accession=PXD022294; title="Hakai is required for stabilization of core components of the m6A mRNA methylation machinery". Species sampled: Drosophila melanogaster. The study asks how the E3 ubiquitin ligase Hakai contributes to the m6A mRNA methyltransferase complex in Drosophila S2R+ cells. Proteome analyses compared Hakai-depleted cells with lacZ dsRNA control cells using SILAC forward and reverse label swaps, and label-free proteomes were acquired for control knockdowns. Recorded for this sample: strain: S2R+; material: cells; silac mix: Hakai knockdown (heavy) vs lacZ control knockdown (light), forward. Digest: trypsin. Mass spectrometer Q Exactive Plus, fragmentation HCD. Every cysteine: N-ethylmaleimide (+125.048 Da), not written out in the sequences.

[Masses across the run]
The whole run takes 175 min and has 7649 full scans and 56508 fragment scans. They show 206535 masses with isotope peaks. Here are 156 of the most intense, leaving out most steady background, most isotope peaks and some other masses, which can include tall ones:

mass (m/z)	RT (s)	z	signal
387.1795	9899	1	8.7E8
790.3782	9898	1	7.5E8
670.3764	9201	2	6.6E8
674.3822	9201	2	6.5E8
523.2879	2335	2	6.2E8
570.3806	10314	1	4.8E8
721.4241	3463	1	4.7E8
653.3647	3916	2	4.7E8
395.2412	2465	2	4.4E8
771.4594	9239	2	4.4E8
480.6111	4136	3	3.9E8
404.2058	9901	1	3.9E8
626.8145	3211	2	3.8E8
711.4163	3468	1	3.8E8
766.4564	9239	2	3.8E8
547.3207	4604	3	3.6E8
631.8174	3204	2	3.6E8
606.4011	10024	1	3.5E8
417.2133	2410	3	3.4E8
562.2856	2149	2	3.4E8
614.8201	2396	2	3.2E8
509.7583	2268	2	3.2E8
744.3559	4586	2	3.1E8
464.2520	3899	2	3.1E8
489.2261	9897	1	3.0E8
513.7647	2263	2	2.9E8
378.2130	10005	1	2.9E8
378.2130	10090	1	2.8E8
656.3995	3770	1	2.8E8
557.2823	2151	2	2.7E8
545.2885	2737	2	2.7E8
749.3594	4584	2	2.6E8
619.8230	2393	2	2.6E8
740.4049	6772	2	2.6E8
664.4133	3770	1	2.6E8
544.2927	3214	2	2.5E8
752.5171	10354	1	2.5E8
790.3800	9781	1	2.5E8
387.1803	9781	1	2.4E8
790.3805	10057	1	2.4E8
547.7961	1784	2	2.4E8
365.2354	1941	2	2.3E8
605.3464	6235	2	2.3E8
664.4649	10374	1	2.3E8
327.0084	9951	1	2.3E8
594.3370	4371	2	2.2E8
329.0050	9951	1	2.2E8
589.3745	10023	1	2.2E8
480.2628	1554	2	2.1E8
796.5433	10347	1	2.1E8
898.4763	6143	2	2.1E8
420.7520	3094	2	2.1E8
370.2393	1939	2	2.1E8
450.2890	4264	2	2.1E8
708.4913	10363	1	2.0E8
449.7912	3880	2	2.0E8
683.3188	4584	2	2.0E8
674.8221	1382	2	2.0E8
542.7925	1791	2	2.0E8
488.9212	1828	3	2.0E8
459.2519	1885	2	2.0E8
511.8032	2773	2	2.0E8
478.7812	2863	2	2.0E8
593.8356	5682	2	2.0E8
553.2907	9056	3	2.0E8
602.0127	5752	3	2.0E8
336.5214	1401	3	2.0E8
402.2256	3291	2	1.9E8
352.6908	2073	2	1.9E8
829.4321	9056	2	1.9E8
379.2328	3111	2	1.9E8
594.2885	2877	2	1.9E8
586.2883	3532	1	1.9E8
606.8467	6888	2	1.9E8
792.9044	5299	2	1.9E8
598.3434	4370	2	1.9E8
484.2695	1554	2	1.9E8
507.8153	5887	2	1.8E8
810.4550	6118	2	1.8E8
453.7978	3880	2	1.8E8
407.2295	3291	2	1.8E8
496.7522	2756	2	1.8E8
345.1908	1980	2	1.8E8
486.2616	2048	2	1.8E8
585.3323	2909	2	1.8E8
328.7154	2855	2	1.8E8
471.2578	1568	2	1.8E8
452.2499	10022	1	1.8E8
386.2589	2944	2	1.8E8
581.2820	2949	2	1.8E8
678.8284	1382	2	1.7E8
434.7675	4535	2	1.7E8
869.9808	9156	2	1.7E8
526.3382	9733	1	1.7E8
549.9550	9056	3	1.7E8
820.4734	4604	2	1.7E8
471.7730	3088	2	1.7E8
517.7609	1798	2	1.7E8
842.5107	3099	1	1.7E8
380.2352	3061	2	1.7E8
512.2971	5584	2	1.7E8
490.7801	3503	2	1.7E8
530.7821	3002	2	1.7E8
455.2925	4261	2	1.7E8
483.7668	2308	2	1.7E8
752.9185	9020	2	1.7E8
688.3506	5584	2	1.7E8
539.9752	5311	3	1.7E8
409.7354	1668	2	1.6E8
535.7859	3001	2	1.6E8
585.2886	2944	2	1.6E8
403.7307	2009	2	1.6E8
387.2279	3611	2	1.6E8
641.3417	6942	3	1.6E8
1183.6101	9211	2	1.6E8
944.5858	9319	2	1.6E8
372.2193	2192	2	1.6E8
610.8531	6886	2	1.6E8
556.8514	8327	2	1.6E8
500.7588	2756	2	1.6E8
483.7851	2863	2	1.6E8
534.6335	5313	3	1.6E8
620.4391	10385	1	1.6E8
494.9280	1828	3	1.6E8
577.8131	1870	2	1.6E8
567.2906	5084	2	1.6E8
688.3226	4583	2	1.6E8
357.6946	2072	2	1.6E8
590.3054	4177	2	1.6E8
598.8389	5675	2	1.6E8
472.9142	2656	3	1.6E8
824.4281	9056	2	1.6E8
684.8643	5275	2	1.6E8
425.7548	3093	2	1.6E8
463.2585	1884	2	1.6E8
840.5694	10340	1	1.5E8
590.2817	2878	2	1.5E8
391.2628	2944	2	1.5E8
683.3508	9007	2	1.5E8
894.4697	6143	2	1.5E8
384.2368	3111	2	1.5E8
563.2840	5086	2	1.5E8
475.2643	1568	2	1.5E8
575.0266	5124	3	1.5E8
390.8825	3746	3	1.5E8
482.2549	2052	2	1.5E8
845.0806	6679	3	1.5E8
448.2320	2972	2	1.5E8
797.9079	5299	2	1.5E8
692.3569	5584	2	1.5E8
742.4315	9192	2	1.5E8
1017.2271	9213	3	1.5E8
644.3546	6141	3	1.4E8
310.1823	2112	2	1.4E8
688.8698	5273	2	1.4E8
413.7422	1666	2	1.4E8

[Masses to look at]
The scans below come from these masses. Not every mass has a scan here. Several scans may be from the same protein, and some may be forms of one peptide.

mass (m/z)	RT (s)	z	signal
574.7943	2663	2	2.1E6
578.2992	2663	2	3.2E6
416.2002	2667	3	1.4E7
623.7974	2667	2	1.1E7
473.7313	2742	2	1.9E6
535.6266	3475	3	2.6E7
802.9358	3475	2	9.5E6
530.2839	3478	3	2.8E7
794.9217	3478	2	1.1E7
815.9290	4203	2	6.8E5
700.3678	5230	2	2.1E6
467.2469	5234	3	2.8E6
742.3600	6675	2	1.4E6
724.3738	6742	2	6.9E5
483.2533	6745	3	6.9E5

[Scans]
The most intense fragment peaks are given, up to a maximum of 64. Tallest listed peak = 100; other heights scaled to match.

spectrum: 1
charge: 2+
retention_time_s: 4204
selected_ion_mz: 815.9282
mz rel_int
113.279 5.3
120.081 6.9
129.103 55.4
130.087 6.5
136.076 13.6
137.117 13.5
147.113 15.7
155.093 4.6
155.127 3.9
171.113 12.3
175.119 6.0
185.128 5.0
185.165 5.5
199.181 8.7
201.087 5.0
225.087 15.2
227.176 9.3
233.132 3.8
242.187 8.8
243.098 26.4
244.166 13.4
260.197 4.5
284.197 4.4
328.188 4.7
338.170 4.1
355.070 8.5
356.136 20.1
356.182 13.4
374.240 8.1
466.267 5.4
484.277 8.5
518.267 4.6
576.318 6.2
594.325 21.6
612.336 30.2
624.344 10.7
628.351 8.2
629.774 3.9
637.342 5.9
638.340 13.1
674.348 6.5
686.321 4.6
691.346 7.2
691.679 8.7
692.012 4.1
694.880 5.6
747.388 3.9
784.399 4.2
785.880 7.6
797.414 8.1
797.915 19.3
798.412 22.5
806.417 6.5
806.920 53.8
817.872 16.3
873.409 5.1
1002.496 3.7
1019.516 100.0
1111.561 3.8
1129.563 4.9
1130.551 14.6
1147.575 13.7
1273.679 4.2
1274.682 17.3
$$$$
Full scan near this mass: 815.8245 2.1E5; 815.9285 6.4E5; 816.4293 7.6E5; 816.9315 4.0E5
Candidate: [Acetyl]-EALKQPTFANDNIK
Confidence in the match: moderate
Source protein: Ran GTPase-activating protein (RanGAP, Q9VIW3), if the peptide is right
Peaks accounted for: 120.081 = immonium F; 129.103 = y1-18; 130.087 = y1-17; 147.113 = y1; 185.128 = internal AL; 225.087 = b2-18; 242.187 = y2-18; 243.098 = b2; 260.197 = y2; 328.188 = a3; 338.170 = b3-18; 356.182 = b3; 374.240 = y3; 466.267 = b4-18; 484.277 = b4; 594.325 = b5-18; 612.336 = b5; 638.340 = y11(2+); 674.348 = y6; 694.880 = y12(2+); 806.920 = p-18(2+); 1002.496 = y9-17; 1019.516 = y9; 1129.563 = y10-18; 1130.551 = y10-17; 1147.575 = y10

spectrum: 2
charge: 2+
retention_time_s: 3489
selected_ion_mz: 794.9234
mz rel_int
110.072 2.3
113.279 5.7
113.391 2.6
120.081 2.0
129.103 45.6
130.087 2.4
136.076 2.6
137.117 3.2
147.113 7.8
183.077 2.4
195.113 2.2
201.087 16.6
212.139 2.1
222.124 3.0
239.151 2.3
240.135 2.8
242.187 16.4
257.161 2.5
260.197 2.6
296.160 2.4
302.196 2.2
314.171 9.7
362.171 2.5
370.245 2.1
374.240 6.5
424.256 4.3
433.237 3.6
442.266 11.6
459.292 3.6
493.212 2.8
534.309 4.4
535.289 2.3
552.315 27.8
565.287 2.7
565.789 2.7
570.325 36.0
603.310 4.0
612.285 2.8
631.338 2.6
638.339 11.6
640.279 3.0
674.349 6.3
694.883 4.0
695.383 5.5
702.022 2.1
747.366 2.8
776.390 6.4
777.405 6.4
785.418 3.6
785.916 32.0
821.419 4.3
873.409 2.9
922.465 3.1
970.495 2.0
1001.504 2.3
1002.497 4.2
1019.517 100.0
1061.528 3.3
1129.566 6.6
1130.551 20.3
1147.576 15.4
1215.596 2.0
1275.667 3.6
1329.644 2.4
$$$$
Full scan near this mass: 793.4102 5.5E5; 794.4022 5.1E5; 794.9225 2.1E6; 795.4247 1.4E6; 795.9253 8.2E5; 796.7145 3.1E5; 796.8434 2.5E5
Candidate: EALKQPTFANDNIK
Confidence in the match: very strong
Source protein: Ran GTPase-activating protein (RanGAP, Q9VIW3)
Peaks accounted for: 120.081 = immonium F; 129.103 = y1-18; 130.087 = y1-17; 147.113 = y1; 183.077 = b2-18; 201.087 = b2; 242.187 = y2-18; 257.161 = internal KQ; 260.197 = y2; 296.160 = b3-18; 314.171 = b3; 370.245 = internal LKQ; 374.240 = y3; 424.256 = b4-18; 442.266 = b4; 552.315 = b5-18; 565.287 = y10-18(2+); 565.789 = y10-18(2+) iso1; 570.325 = b5; 603.310 = y5; 638.339 = y11(2+); 674.349 = y6; 694.883 = y12(2+); 695.383 = y12(2+) iso1; 785.916 = p-18(2+); 821.419 = y7; 922.465 = y8; 1001.504 = y9-18; 1002.497 = y9-17; 1019.517 = y9; 1129.566 = y10-18; 1130.551 = y10-17; 1147.576 = y10; 1215.596 = b11; 1275.667 = y11; 1329.644 = b12

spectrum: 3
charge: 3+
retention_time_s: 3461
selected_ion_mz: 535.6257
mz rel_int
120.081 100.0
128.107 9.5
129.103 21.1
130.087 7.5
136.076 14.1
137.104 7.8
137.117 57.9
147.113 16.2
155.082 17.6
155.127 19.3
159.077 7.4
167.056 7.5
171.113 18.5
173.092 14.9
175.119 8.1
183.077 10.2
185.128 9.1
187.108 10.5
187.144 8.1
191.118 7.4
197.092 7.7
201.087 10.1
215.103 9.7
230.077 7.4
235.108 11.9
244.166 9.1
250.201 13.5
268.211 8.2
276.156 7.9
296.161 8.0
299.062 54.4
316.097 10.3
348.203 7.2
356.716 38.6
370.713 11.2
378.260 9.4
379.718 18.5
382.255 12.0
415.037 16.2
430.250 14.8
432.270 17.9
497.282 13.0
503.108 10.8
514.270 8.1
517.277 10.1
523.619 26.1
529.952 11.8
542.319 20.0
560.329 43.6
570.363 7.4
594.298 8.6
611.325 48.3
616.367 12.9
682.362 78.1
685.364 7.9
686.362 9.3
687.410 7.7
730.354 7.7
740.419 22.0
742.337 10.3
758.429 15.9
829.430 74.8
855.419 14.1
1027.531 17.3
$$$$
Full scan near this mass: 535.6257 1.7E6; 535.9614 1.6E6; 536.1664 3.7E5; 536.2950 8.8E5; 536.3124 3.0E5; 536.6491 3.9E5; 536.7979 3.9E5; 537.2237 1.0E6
Candidate: EALK[Label:13C(6)15N(2)]QPTFANDNIK[Label:13C(6)15N(2)]
Confidence in the match: very strong
Source protein: Ran GTPase-activating protein (RanGAP, Q9VIW3)
Peaks accounted for: 120.081 = immonium F; 137.117 = y1-18; 155.127 = y1; 173.092 = a2; 183.077 = b2-18; 185.128 = internal AL; 201.087 = b2; 230.077 = internal ND; 250.201 = y2-18; 268.211 = y2; 296.161 = b3-18; 378.260 = internal LK[Label:13C(6)15N(2)]Q; 379.718 = b7-18(2+); 382.255 = y3; 432.270 = b4-18; 497.282 = y4; 514.270 = y9(2+); 529.952 = p-17(3+); 560.329 = b5-18; 594.298 = y5-17; 611.325 = y5; 682.362 = y6; 758.429 = b7-18; 829.430 = y7; 1027.531 = y9

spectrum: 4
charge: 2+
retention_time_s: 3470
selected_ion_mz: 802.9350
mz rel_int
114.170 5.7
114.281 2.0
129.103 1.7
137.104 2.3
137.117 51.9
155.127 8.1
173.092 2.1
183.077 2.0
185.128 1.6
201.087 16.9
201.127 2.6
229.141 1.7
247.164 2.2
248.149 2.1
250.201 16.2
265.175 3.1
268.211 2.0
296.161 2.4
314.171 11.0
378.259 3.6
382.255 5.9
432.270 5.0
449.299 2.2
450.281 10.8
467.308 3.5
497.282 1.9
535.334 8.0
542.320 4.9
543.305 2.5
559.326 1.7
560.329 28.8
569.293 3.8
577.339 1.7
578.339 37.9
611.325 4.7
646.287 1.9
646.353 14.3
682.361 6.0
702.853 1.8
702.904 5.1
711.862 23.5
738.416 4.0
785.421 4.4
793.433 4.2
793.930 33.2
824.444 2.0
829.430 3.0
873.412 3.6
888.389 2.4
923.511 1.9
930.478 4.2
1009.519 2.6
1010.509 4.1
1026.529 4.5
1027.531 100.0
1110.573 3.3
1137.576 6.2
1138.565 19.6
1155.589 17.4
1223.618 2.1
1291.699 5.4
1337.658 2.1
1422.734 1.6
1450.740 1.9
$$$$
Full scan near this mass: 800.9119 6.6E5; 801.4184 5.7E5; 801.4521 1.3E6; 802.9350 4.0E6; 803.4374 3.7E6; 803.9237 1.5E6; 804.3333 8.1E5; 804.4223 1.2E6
Same neutral mass as scan 3, at another charge and at about the same time. The peaks in common include that scan's y1, y2, y3, y4, y5, y6, y7 and y9.
Candidate: EALK[Label:13C(6)15N(2)]QPTFANDNIK[Label:13C(6)15N(2)]
Confidence in the match: very strong
Source protein: Ran GTPase-activating protein (RanGAP, Q9VIW3)
Peaks accounted for: 137.117 = y1-18; 155.127 = y1; 173.092 = a2; 183.077 = b2-18; 185.128 = internal AL; 201.087 = b2; 250.201 = y2-18; 265.175 = internal K[Label:13C(6)15N(2)]Q; 268.211 = y2; 296.161 = b3-18; 314.171 = b3; 378.259 = internal LK[Label:13C(6)15N(2)]Q; 382.255 = y3; 432.270 = b4-18; 449.299 = internal ALK[Label:13C(6)15N(2)]Q; 450.281 = b4; 497.282 = y4; 560.329 = b5-18; 569.293 = y10-18(2+); 578.339 = b5; 611.325 = y5; 646.287 = internal PTFAND; 646.353 = y11(2+); 682.361 = y6; 738.416 = y13(2+); 793.930 = p-18(2+); 829.430 = y7; 923.511 = b8; 930.478 = y8; 1009.519 = y9-18; 1010.509 = y9-17; 1027.531 = y9; 1137.576 = y10-18; 1138.565 = y10-17; 1155.589 = y10; 1223.618 = b11; 1291.699 = y11; 1337.658 = b12; 1450.740 = b13

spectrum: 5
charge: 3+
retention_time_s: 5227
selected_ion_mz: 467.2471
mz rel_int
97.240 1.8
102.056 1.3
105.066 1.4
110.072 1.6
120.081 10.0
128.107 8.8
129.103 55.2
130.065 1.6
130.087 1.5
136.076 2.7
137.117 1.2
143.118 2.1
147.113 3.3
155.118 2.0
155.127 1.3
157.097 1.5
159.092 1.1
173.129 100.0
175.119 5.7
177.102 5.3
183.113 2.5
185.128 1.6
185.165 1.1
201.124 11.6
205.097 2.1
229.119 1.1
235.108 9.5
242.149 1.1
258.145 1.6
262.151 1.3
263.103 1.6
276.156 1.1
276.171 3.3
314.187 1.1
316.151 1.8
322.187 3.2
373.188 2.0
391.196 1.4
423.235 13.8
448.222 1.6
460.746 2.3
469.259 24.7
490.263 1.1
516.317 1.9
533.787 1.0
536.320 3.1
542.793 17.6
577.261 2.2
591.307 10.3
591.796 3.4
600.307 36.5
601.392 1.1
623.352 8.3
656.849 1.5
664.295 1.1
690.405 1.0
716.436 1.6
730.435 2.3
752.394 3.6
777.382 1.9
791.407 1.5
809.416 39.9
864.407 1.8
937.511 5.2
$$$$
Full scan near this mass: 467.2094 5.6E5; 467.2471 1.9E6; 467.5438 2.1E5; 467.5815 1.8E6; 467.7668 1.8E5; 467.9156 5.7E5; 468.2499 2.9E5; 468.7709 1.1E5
Candidate: SIDFKGESITFR
Confidence in the match: very strong
Source protein: Ceramide transfer protein (cert, Q9Y128)
Peaks accounted for: 102.056 = immonium E; 120.081 = immonium F; 173.129 = a2; 175.119 = y1; 183.113 = b2-18; 201.124 = b2; 229.119 = internal ID; 235.108 = internal DF-28; 263.103 = internal DF; 276.171 = internal FK; 316.151 = b3; 322.187 = y2; 391.196 = internal DFK; 423.235 = y3; 448.222 = internal DFKG; 460.746 = y8-17(2+); 469.259 = y8(2+); 533.787 = y9-18(2+); 536.320 = y4; 542.793 = y9(2+); 591.796 = y10-17(2+); 600.307 = y10(2+); 623.352 = y5; 656.849 = y11(2+); 752.394 = y6; 777.382 = b7; 791.407 = y7-18; 809.416 = y7; 864.407 = b8; 937.511 = y8

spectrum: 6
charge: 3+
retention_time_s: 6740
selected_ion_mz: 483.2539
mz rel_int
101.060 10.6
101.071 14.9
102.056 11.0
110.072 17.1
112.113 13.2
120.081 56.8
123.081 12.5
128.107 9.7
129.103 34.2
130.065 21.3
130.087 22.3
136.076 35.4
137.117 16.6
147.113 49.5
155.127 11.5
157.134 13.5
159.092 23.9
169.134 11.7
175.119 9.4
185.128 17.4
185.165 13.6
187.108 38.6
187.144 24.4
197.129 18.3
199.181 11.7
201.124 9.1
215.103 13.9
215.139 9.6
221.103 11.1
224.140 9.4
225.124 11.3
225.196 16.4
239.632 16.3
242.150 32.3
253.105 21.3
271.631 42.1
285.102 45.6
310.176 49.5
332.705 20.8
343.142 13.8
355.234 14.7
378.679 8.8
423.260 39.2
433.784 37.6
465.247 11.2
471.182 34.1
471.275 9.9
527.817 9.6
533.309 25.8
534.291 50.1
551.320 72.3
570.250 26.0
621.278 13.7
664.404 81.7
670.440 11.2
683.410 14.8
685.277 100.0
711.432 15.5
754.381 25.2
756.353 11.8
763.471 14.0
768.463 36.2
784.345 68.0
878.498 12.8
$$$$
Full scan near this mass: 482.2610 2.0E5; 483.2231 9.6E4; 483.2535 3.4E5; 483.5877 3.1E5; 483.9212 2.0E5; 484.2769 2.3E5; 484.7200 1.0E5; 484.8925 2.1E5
Candidate: M[Oxidation]HWVDVLQLYK
Confidence in the match: very strong
Source protein: Ceramide transfer protein (cert, Q9Y128)
Peaks accounted for: 101.071 = immonium Q; 110.072 = immonium H; 129.103 = y1-18; 130.087 = y1-17; 136.076 = immonium Y; 147.113 = y1; 159.092 = immonium W; 187.108 = internal VD-28; 215.103 = internal VD; 221.103 = b2-64; 242.150 = internal LQ; 285.102 = b2; 310.176 = y2; 332.705 = y5(2+); 343.142 = b5(2+); 355.234 = internal LQL; 423.260 = y3; 471.182 = b3; 533.309 = y4-18; 534.291 = y4-17; 551.320 = y4; 570.250 = b4; 621.278 = b5-64; 664.404 = y5; 685.277 = b5; 756.353 = a6; 763.471 = y6; 784.345 = b6; 878.498 = y7

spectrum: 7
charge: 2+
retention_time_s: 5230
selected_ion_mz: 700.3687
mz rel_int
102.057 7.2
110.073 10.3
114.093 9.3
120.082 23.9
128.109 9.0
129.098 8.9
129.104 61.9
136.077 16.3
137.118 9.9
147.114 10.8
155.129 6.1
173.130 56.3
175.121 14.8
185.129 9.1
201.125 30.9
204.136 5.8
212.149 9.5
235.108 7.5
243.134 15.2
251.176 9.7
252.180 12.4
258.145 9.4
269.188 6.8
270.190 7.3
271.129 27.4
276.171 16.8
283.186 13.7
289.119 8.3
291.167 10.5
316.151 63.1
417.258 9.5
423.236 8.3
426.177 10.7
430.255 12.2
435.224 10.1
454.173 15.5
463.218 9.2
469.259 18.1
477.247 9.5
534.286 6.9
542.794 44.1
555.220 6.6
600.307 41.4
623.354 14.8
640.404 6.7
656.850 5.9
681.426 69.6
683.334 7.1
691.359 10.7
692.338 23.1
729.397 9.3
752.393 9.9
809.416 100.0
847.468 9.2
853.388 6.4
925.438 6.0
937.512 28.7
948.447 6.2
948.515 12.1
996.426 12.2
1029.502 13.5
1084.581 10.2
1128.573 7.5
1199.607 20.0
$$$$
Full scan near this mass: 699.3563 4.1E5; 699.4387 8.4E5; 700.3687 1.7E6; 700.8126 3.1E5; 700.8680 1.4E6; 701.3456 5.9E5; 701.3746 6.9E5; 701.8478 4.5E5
The same neutral mass as scan 5, at another charge and at about the same time. Recurring here: that scan's y5, y6, y7, y8, y8(2+), y9(2+), y10(2+) and y11(2+).
Candidate: SIDFKGESITFR
Confidence in the match: very strong
Source protein: Ceramide transfer protein (cert, Q9Y128)
Peaks accounted for: 102.057 = immonium E; 120.082 = immonium F; 173.130 = a2; 175.121 = y1; 201.125 = b2; 276.171 = internal FK; 316.151 = b3; 423.236 = y3; 435.224 = a4; 463.218 = b4; 469.259 = y8(2+); 534.286 = y9-17(2+); 542.794 = y9(2+); 600.307 = y10(2+); 623.354 = y5; 656.850 = y11(2+); 691.359 = p-18(2+); 752.393 = y6; 809.416 = y7; 937.512 = y8; 1084.581 = y9; 1199.607 = y10

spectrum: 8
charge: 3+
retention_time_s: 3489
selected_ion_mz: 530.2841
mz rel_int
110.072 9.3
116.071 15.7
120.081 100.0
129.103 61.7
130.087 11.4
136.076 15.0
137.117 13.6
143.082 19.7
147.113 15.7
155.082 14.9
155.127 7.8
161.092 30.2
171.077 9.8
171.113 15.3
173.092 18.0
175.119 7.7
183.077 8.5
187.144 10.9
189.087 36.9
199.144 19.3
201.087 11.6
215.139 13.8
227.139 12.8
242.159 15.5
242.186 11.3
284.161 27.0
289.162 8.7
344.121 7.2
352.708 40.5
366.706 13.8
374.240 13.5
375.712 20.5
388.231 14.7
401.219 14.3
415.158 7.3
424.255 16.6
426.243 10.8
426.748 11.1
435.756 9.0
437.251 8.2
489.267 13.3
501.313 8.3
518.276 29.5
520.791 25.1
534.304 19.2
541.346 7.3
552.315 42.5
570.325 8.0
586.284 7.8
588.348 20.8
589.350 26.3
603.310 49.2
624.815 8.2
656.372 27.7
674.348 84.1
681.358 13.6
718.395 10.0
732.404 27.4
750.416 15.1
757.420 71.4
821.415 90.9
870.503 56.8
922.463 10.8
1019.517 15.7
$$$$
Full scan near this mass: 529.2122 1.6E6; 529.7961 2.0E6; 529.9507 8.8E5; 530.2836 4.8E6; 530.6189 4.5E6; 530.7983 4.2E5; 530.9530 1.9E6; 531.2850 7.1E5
The same neutral mass as scan 2, in a different charge state and at about the same time. The peaks in common include that scan's b5, y1, y3, y5, y6, y7, y8 and y9.
Candidate: EALKQPTFANDNIK
Confidence in the match: very strong
Source protein: Ran GTPase-activating protein (RanGAP, Q9VIW3)
Peaks accounted for: 120.081 = immonium F; 129.103 = y1-18; 130.087 = y1-17; 147.113 = y1; 173.092 = a2; 183.077 = b2-18; 201.087 = b2; 242.186 = y2-18; 344.121 = internal NDN; 374.240 = y3; 375.712 = b7-18(2+); 415.158 = internal ANDN; 424.255 = b4-18; 489.267 = y4; 552.315 = b5-18; 570.325 = b5; 586.284 = y5-17; 603.310 = y5; 674.348 = y6; 750.416 = b7-18; 821.415 = y7; 922.463 = y8; 1019.517 = y9

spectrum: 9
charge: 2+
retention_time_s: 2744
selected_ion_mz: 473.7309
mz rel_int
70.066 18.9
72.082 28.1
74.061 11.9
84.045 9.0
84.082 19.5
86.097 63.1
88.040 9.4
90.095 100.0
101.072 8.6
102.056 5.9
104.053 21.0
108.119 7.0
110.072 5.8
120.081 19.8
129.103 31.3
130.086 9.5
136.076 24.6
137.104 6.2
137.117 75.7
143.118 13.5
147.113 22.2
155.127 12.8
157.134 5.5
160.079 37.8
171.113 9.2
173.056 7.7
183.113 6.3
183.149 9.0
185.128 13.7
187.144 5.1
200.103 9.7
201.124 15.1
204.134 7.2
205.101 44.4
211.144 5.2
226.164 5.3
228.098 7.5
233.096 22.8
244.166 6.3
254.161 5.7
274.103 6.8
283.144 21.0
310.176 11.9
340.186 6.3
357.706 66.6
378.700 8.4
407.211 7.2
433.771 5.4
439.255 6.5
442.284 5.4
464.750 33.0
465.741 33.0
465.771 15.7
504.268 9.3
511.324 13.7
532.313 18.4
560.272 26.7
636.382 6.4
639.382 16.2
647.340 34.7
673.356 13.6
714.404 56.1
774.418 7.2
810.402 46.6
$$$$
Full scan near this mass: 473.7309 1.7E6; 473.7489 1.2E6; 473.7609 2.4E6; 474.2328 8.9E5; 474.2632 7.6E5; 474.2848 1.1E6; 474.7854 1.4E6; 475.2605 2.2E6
Candidate: DGTLSYYK
Confidence in the match: moderate
Source protein: Ceramide transfer protein (cert, Q9Y128), if the peptide is right
Peaks accounted for: 74.061 = immonium T; 84.082 = immonium K-17; 86.097 = immonium L/I; 88.040 = a1; 129.103 = y1-18; 130.086 = y1-17; 136.076 = immonium Y; 147.113 = y1; 173.056 = b2; 274.103 = b3; 310.176 = y2; 378.700 = y6-18(2+); 407.211 = y7-18(2+); 560.272 = y4; 673.356 = y5

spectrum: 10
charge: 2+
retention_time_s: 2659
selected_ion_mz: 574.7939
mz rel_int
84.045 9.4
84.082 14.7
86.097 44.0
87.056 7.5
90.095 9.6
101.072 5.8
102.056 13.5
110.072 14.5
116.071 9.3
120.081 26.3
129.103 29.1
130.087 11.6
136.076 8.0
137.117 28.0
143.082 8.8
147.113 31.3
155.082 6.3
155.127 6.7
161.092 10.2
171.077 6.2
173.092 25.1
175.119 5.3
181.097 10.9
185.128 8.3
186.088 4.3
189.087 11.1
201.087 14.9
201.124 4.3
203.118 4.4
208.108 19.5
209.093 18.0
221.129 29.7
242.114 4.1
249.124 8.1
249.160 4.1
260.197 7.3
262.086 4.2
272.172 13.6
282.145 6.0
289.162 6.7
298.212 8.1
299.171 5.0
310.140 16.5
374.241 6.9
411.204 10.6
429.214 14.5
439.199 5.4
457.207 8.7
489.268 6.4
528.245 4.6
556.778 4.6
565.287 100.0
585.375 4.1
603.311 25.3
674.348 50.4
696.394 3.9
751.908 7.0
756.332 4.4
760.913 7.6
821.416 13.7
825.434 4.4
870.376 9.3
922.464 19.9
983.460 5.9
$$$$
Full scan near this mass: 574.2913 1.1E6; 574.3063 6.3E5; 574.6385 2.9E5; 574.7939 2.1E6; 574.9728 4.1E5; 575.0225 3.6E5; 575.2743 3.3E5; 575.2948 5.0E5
Candidate: QPTFANDNIK at M+1
Confidence in the match: very strong
Source protein: Ran GTPase-activating protein (RanGAP, Q9VIW3)
Peaks accounted for: 84.045 = immonium Q-17; 84.082 = immonium K-17; 86.097 = immonium L/I; 87.056 = immonium N; 101.072 = a1; 120.081 = immonium F; 129.103 = y1-18; 130.087 = y1-17; 147.113 = y1; 186.088 = internal AN; 208.108 = b2-18; 209.093 = b2-17; 221.129 = internal TF-28; 249.124 = internal TF; 260.197 = y2; 299.171 = a3; 310.140 = b3-17; 374.241 = y3; 457.207 = b4-17; 489.268 = y4; 528.245 = b5-17; 565.287 = p-18(2+); 603.311 = y5; 674.348 = y6; 756.332 = b7-18; 821.416 = y7; 870.376 = b8-18; 922.464 = y8; 983.460 = b9-18

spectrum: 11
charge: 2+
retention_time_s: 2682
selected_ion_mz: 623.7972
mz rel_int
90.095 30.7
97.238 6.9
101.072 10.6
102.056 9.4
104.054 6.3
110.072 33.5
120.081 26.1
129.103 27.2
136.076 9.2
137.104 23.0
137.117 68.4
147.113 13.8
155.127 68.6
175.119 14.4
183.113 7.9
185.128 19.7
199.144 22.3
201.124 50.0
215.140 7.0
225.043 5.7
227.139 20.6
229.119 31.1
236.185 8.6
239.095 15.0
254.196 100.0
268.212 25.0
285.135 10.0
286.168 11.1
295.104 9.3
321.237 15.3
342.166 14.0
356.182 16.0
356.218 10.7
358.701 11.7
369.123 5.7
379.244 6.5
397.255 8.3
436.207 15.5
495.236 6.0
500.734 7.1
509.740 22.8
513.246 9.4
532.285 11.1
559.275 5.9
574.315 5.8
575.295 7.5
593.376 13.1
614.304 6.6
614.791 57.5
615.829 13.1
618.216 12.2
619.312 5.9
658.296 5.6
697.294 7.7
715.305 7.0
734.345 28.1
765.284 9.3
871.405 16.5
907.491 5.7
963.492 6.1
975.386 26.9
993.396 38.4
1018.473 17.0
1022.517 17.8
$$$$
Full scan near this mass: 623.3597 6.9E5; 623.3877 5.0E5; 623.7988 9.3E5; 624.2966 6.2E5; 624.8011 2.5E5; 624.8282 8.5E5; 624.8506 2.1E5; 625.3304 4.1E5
Candidate: EVFHSDYDVK[Label:13C(6)15N(2)]
Confidence in the match: very strong
Source protein: Ran GTPase-activating protein (RanGAP, Q9VIW3)
Peaks accounted for: 102.056 = a1; 110.072 = immonium H; 120.081 = immonium F; 136.076 = immonium Y; 137.117 = y1-18; 155.127 = y1; 201.124 = a2; 229.119 = b2; 236.185 = y2-18; 254.196 = y2; 285.135 = internal FH; 436.207 = y7(2+); 495.236 = b4-18; 500.734 = y8-18(2+); 509.740 = y8(2+); 513.246 = b4; 532.285 = y4; 559.275 = y9(2+); 614.791 = p-18(2+); 697.294 = b6-18; 715.305 = b6; 734.345 = y6; 871.405 = y7; 975.386 = b8-18; 993.396 = b8; 1018.473 = y8

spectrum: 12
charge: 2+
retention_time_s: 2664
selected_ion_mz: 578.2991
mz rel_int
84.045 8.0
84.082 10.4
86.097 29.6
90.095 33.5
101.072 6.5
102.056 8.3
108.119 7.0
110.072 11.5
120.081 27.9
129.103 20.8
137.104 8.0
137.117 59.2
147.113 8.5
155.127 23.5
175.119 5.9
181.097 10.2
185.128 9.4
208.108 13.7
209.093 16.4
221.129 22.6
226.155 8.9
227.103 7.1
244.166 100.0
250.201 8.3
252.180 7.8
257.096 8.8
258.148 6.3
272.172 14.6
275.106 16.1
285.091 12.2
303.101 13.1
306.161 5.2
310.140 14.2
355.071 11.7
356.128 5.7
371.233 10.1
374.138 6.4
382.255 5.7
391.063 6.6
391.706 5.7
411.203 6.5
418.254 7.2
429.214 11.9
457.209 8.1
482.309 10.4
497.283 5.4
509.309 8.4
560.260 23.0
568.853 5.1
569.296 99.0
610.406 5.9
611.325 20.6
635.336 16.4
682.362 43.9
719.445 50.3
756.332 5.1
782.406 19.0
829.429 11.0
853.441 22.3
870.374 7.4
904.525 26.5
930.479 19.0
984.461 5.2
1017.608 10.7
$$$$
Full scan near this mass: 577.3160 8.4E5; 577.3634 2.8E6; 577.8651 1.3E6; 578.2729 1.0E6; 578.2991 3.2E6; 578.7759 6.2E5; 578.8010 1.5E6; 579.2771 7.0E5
Against scan 3, this peptide measures about 449.27 Da lighter. Recurring here: scan 3's y1, y3, y4, y5, y6 and y7.
Candidate: QPTFANDNIK[Label:13C(6)15N(2)]
Confidence in the match: very strong
Source protein: Ran GTPase-activating protein (RanGAP, Q9VIW3)
Peaks accounted for: 84.045 = immonium Q-17; 86.097 = immonium L/I; 101.072 = a1; 120.081 = immonium F; 137.117 = y1-18; 155.127 = y1; 208.108 = b2-18; 209.093 = b2-17; 250.201 = y2-18; 310.140 = b3-17; 382.255 = y3; 457.209 = b4-17; 497.283 = y4; 569.296 = p-18(2+); 611.325 = y5; 682.362 = y6; 756.332 = b7-18; 829.429 = y7; 870.374 = b8-18; 930.479 = y8

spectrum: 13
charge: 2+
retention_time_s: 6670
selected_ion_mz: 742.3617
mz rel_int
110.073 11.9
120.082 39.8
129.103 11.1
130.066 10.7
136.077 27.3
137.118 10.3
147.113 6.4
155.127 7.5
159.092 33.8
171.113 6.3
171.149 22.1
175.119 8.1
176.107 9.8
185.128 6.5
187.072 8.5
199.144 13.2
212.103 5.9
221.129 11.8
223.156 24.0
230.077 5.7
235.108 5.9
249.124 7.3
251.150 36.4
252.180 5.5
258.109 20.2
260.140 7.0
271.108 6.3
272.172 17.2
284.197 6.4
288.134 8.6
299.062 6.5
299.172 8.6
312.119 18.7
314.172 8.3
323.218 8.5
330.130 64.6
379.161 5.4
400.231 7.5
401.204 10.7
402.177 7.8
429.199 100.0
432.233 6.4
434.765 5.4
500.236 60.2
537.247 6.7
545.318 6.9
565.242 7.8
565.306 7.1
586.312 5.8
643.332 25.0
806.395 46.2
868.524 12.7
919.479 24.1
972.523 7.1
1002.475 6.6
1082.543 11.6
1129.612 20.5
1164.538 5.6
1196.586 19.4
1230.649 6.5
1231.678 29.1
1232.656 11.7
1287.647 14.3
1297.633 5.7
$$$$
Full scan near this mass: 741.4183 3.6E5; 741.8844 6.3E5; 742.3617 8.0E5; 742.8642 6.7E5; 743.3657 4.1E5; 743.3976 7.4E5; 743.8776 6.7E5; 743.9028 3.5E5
Candidate: WTNYIYGWQPR
Confidence in the match: very strong
Source protein: Ceramide transfer protein (cert, Q9Y128)
Peaks accounted for: 136.077 = immonium Y; 159.092 = immonium W; 175.119 = y1; 260.140 = a2; 272.172 = y2; 288.134 = b2; 379.161 = internal TNY; 400.231 = y3; 402.177 = b3; 537.247 = a4; 565.242 = b4; 586.312 = y4; 643.332 = y5; 806.395 = y6; 919.479 = y7; 1082.543 = y8; 1196.586 = y9; 1297.633 = y10

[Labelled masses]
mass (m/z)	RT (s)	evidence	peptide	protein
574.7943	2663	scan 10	QPTFANDNIK at M+1	RanGAP
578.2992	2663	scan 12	QPTFANDNIK[Label:13C(6)15N(2)]	RanGAP
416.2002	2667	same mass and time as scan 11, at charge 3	EVFHSDYDVK[Label:13C(6)15N(2)]	RanGAP
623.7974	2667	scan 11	EVFHSDYDVK[Label:13C(6)15N(2)]	RanGAP
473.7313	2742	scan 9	DGTLSYYK (uncertain)	cert, if the peptide is right
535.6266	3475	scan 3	EALK[Label:13C(6)15N(2)]QPTFANDNIK[Label:13C(6)15N(2)]	RanGAP
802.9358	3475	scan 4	EALK[Label:13C(6)15N(2)]QPTFANDNIK[Label:13C(6)15N(2)]	RanGAP
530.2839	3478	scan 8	EALKQPTFANDNIK	RanGAP
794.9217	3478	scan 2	EALKQPTFANDNIK	RanGAP
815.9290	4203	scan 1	[Acetyl]-EALKQPTFANDNIK (uncertain)	RanGAP, if the peptide is right
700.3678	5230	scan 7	SIDFKGESITFR	cert
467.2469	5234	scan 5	SIDFKGESITFR	cert
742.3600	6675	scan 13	WTNYIYGWQPR	cert
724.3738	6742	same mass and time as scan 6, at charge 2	M[Oxidation]HWVDVLQLYK	cert
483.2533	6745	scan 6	M[Oxidation]HWVDVLQLYK	cert

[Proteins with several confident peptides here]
- Scans 2, 3, 4, 8, 10, 11 and 12: 3 peptides of Ran GTPase-activating protein (RanGAP, Q9VIW3). These scans cover residues 554-563 and 571-584 of its 596 residues. Scan 1 may belong here too.
- Scans 5, 6, 7 and 13: 3 peptides of Ceramide transfer protein (cert, Q9Y128). These scans cover residues 49-59, 123-133 and 220-231 of its 601 residues. Scan 9 may belong here too.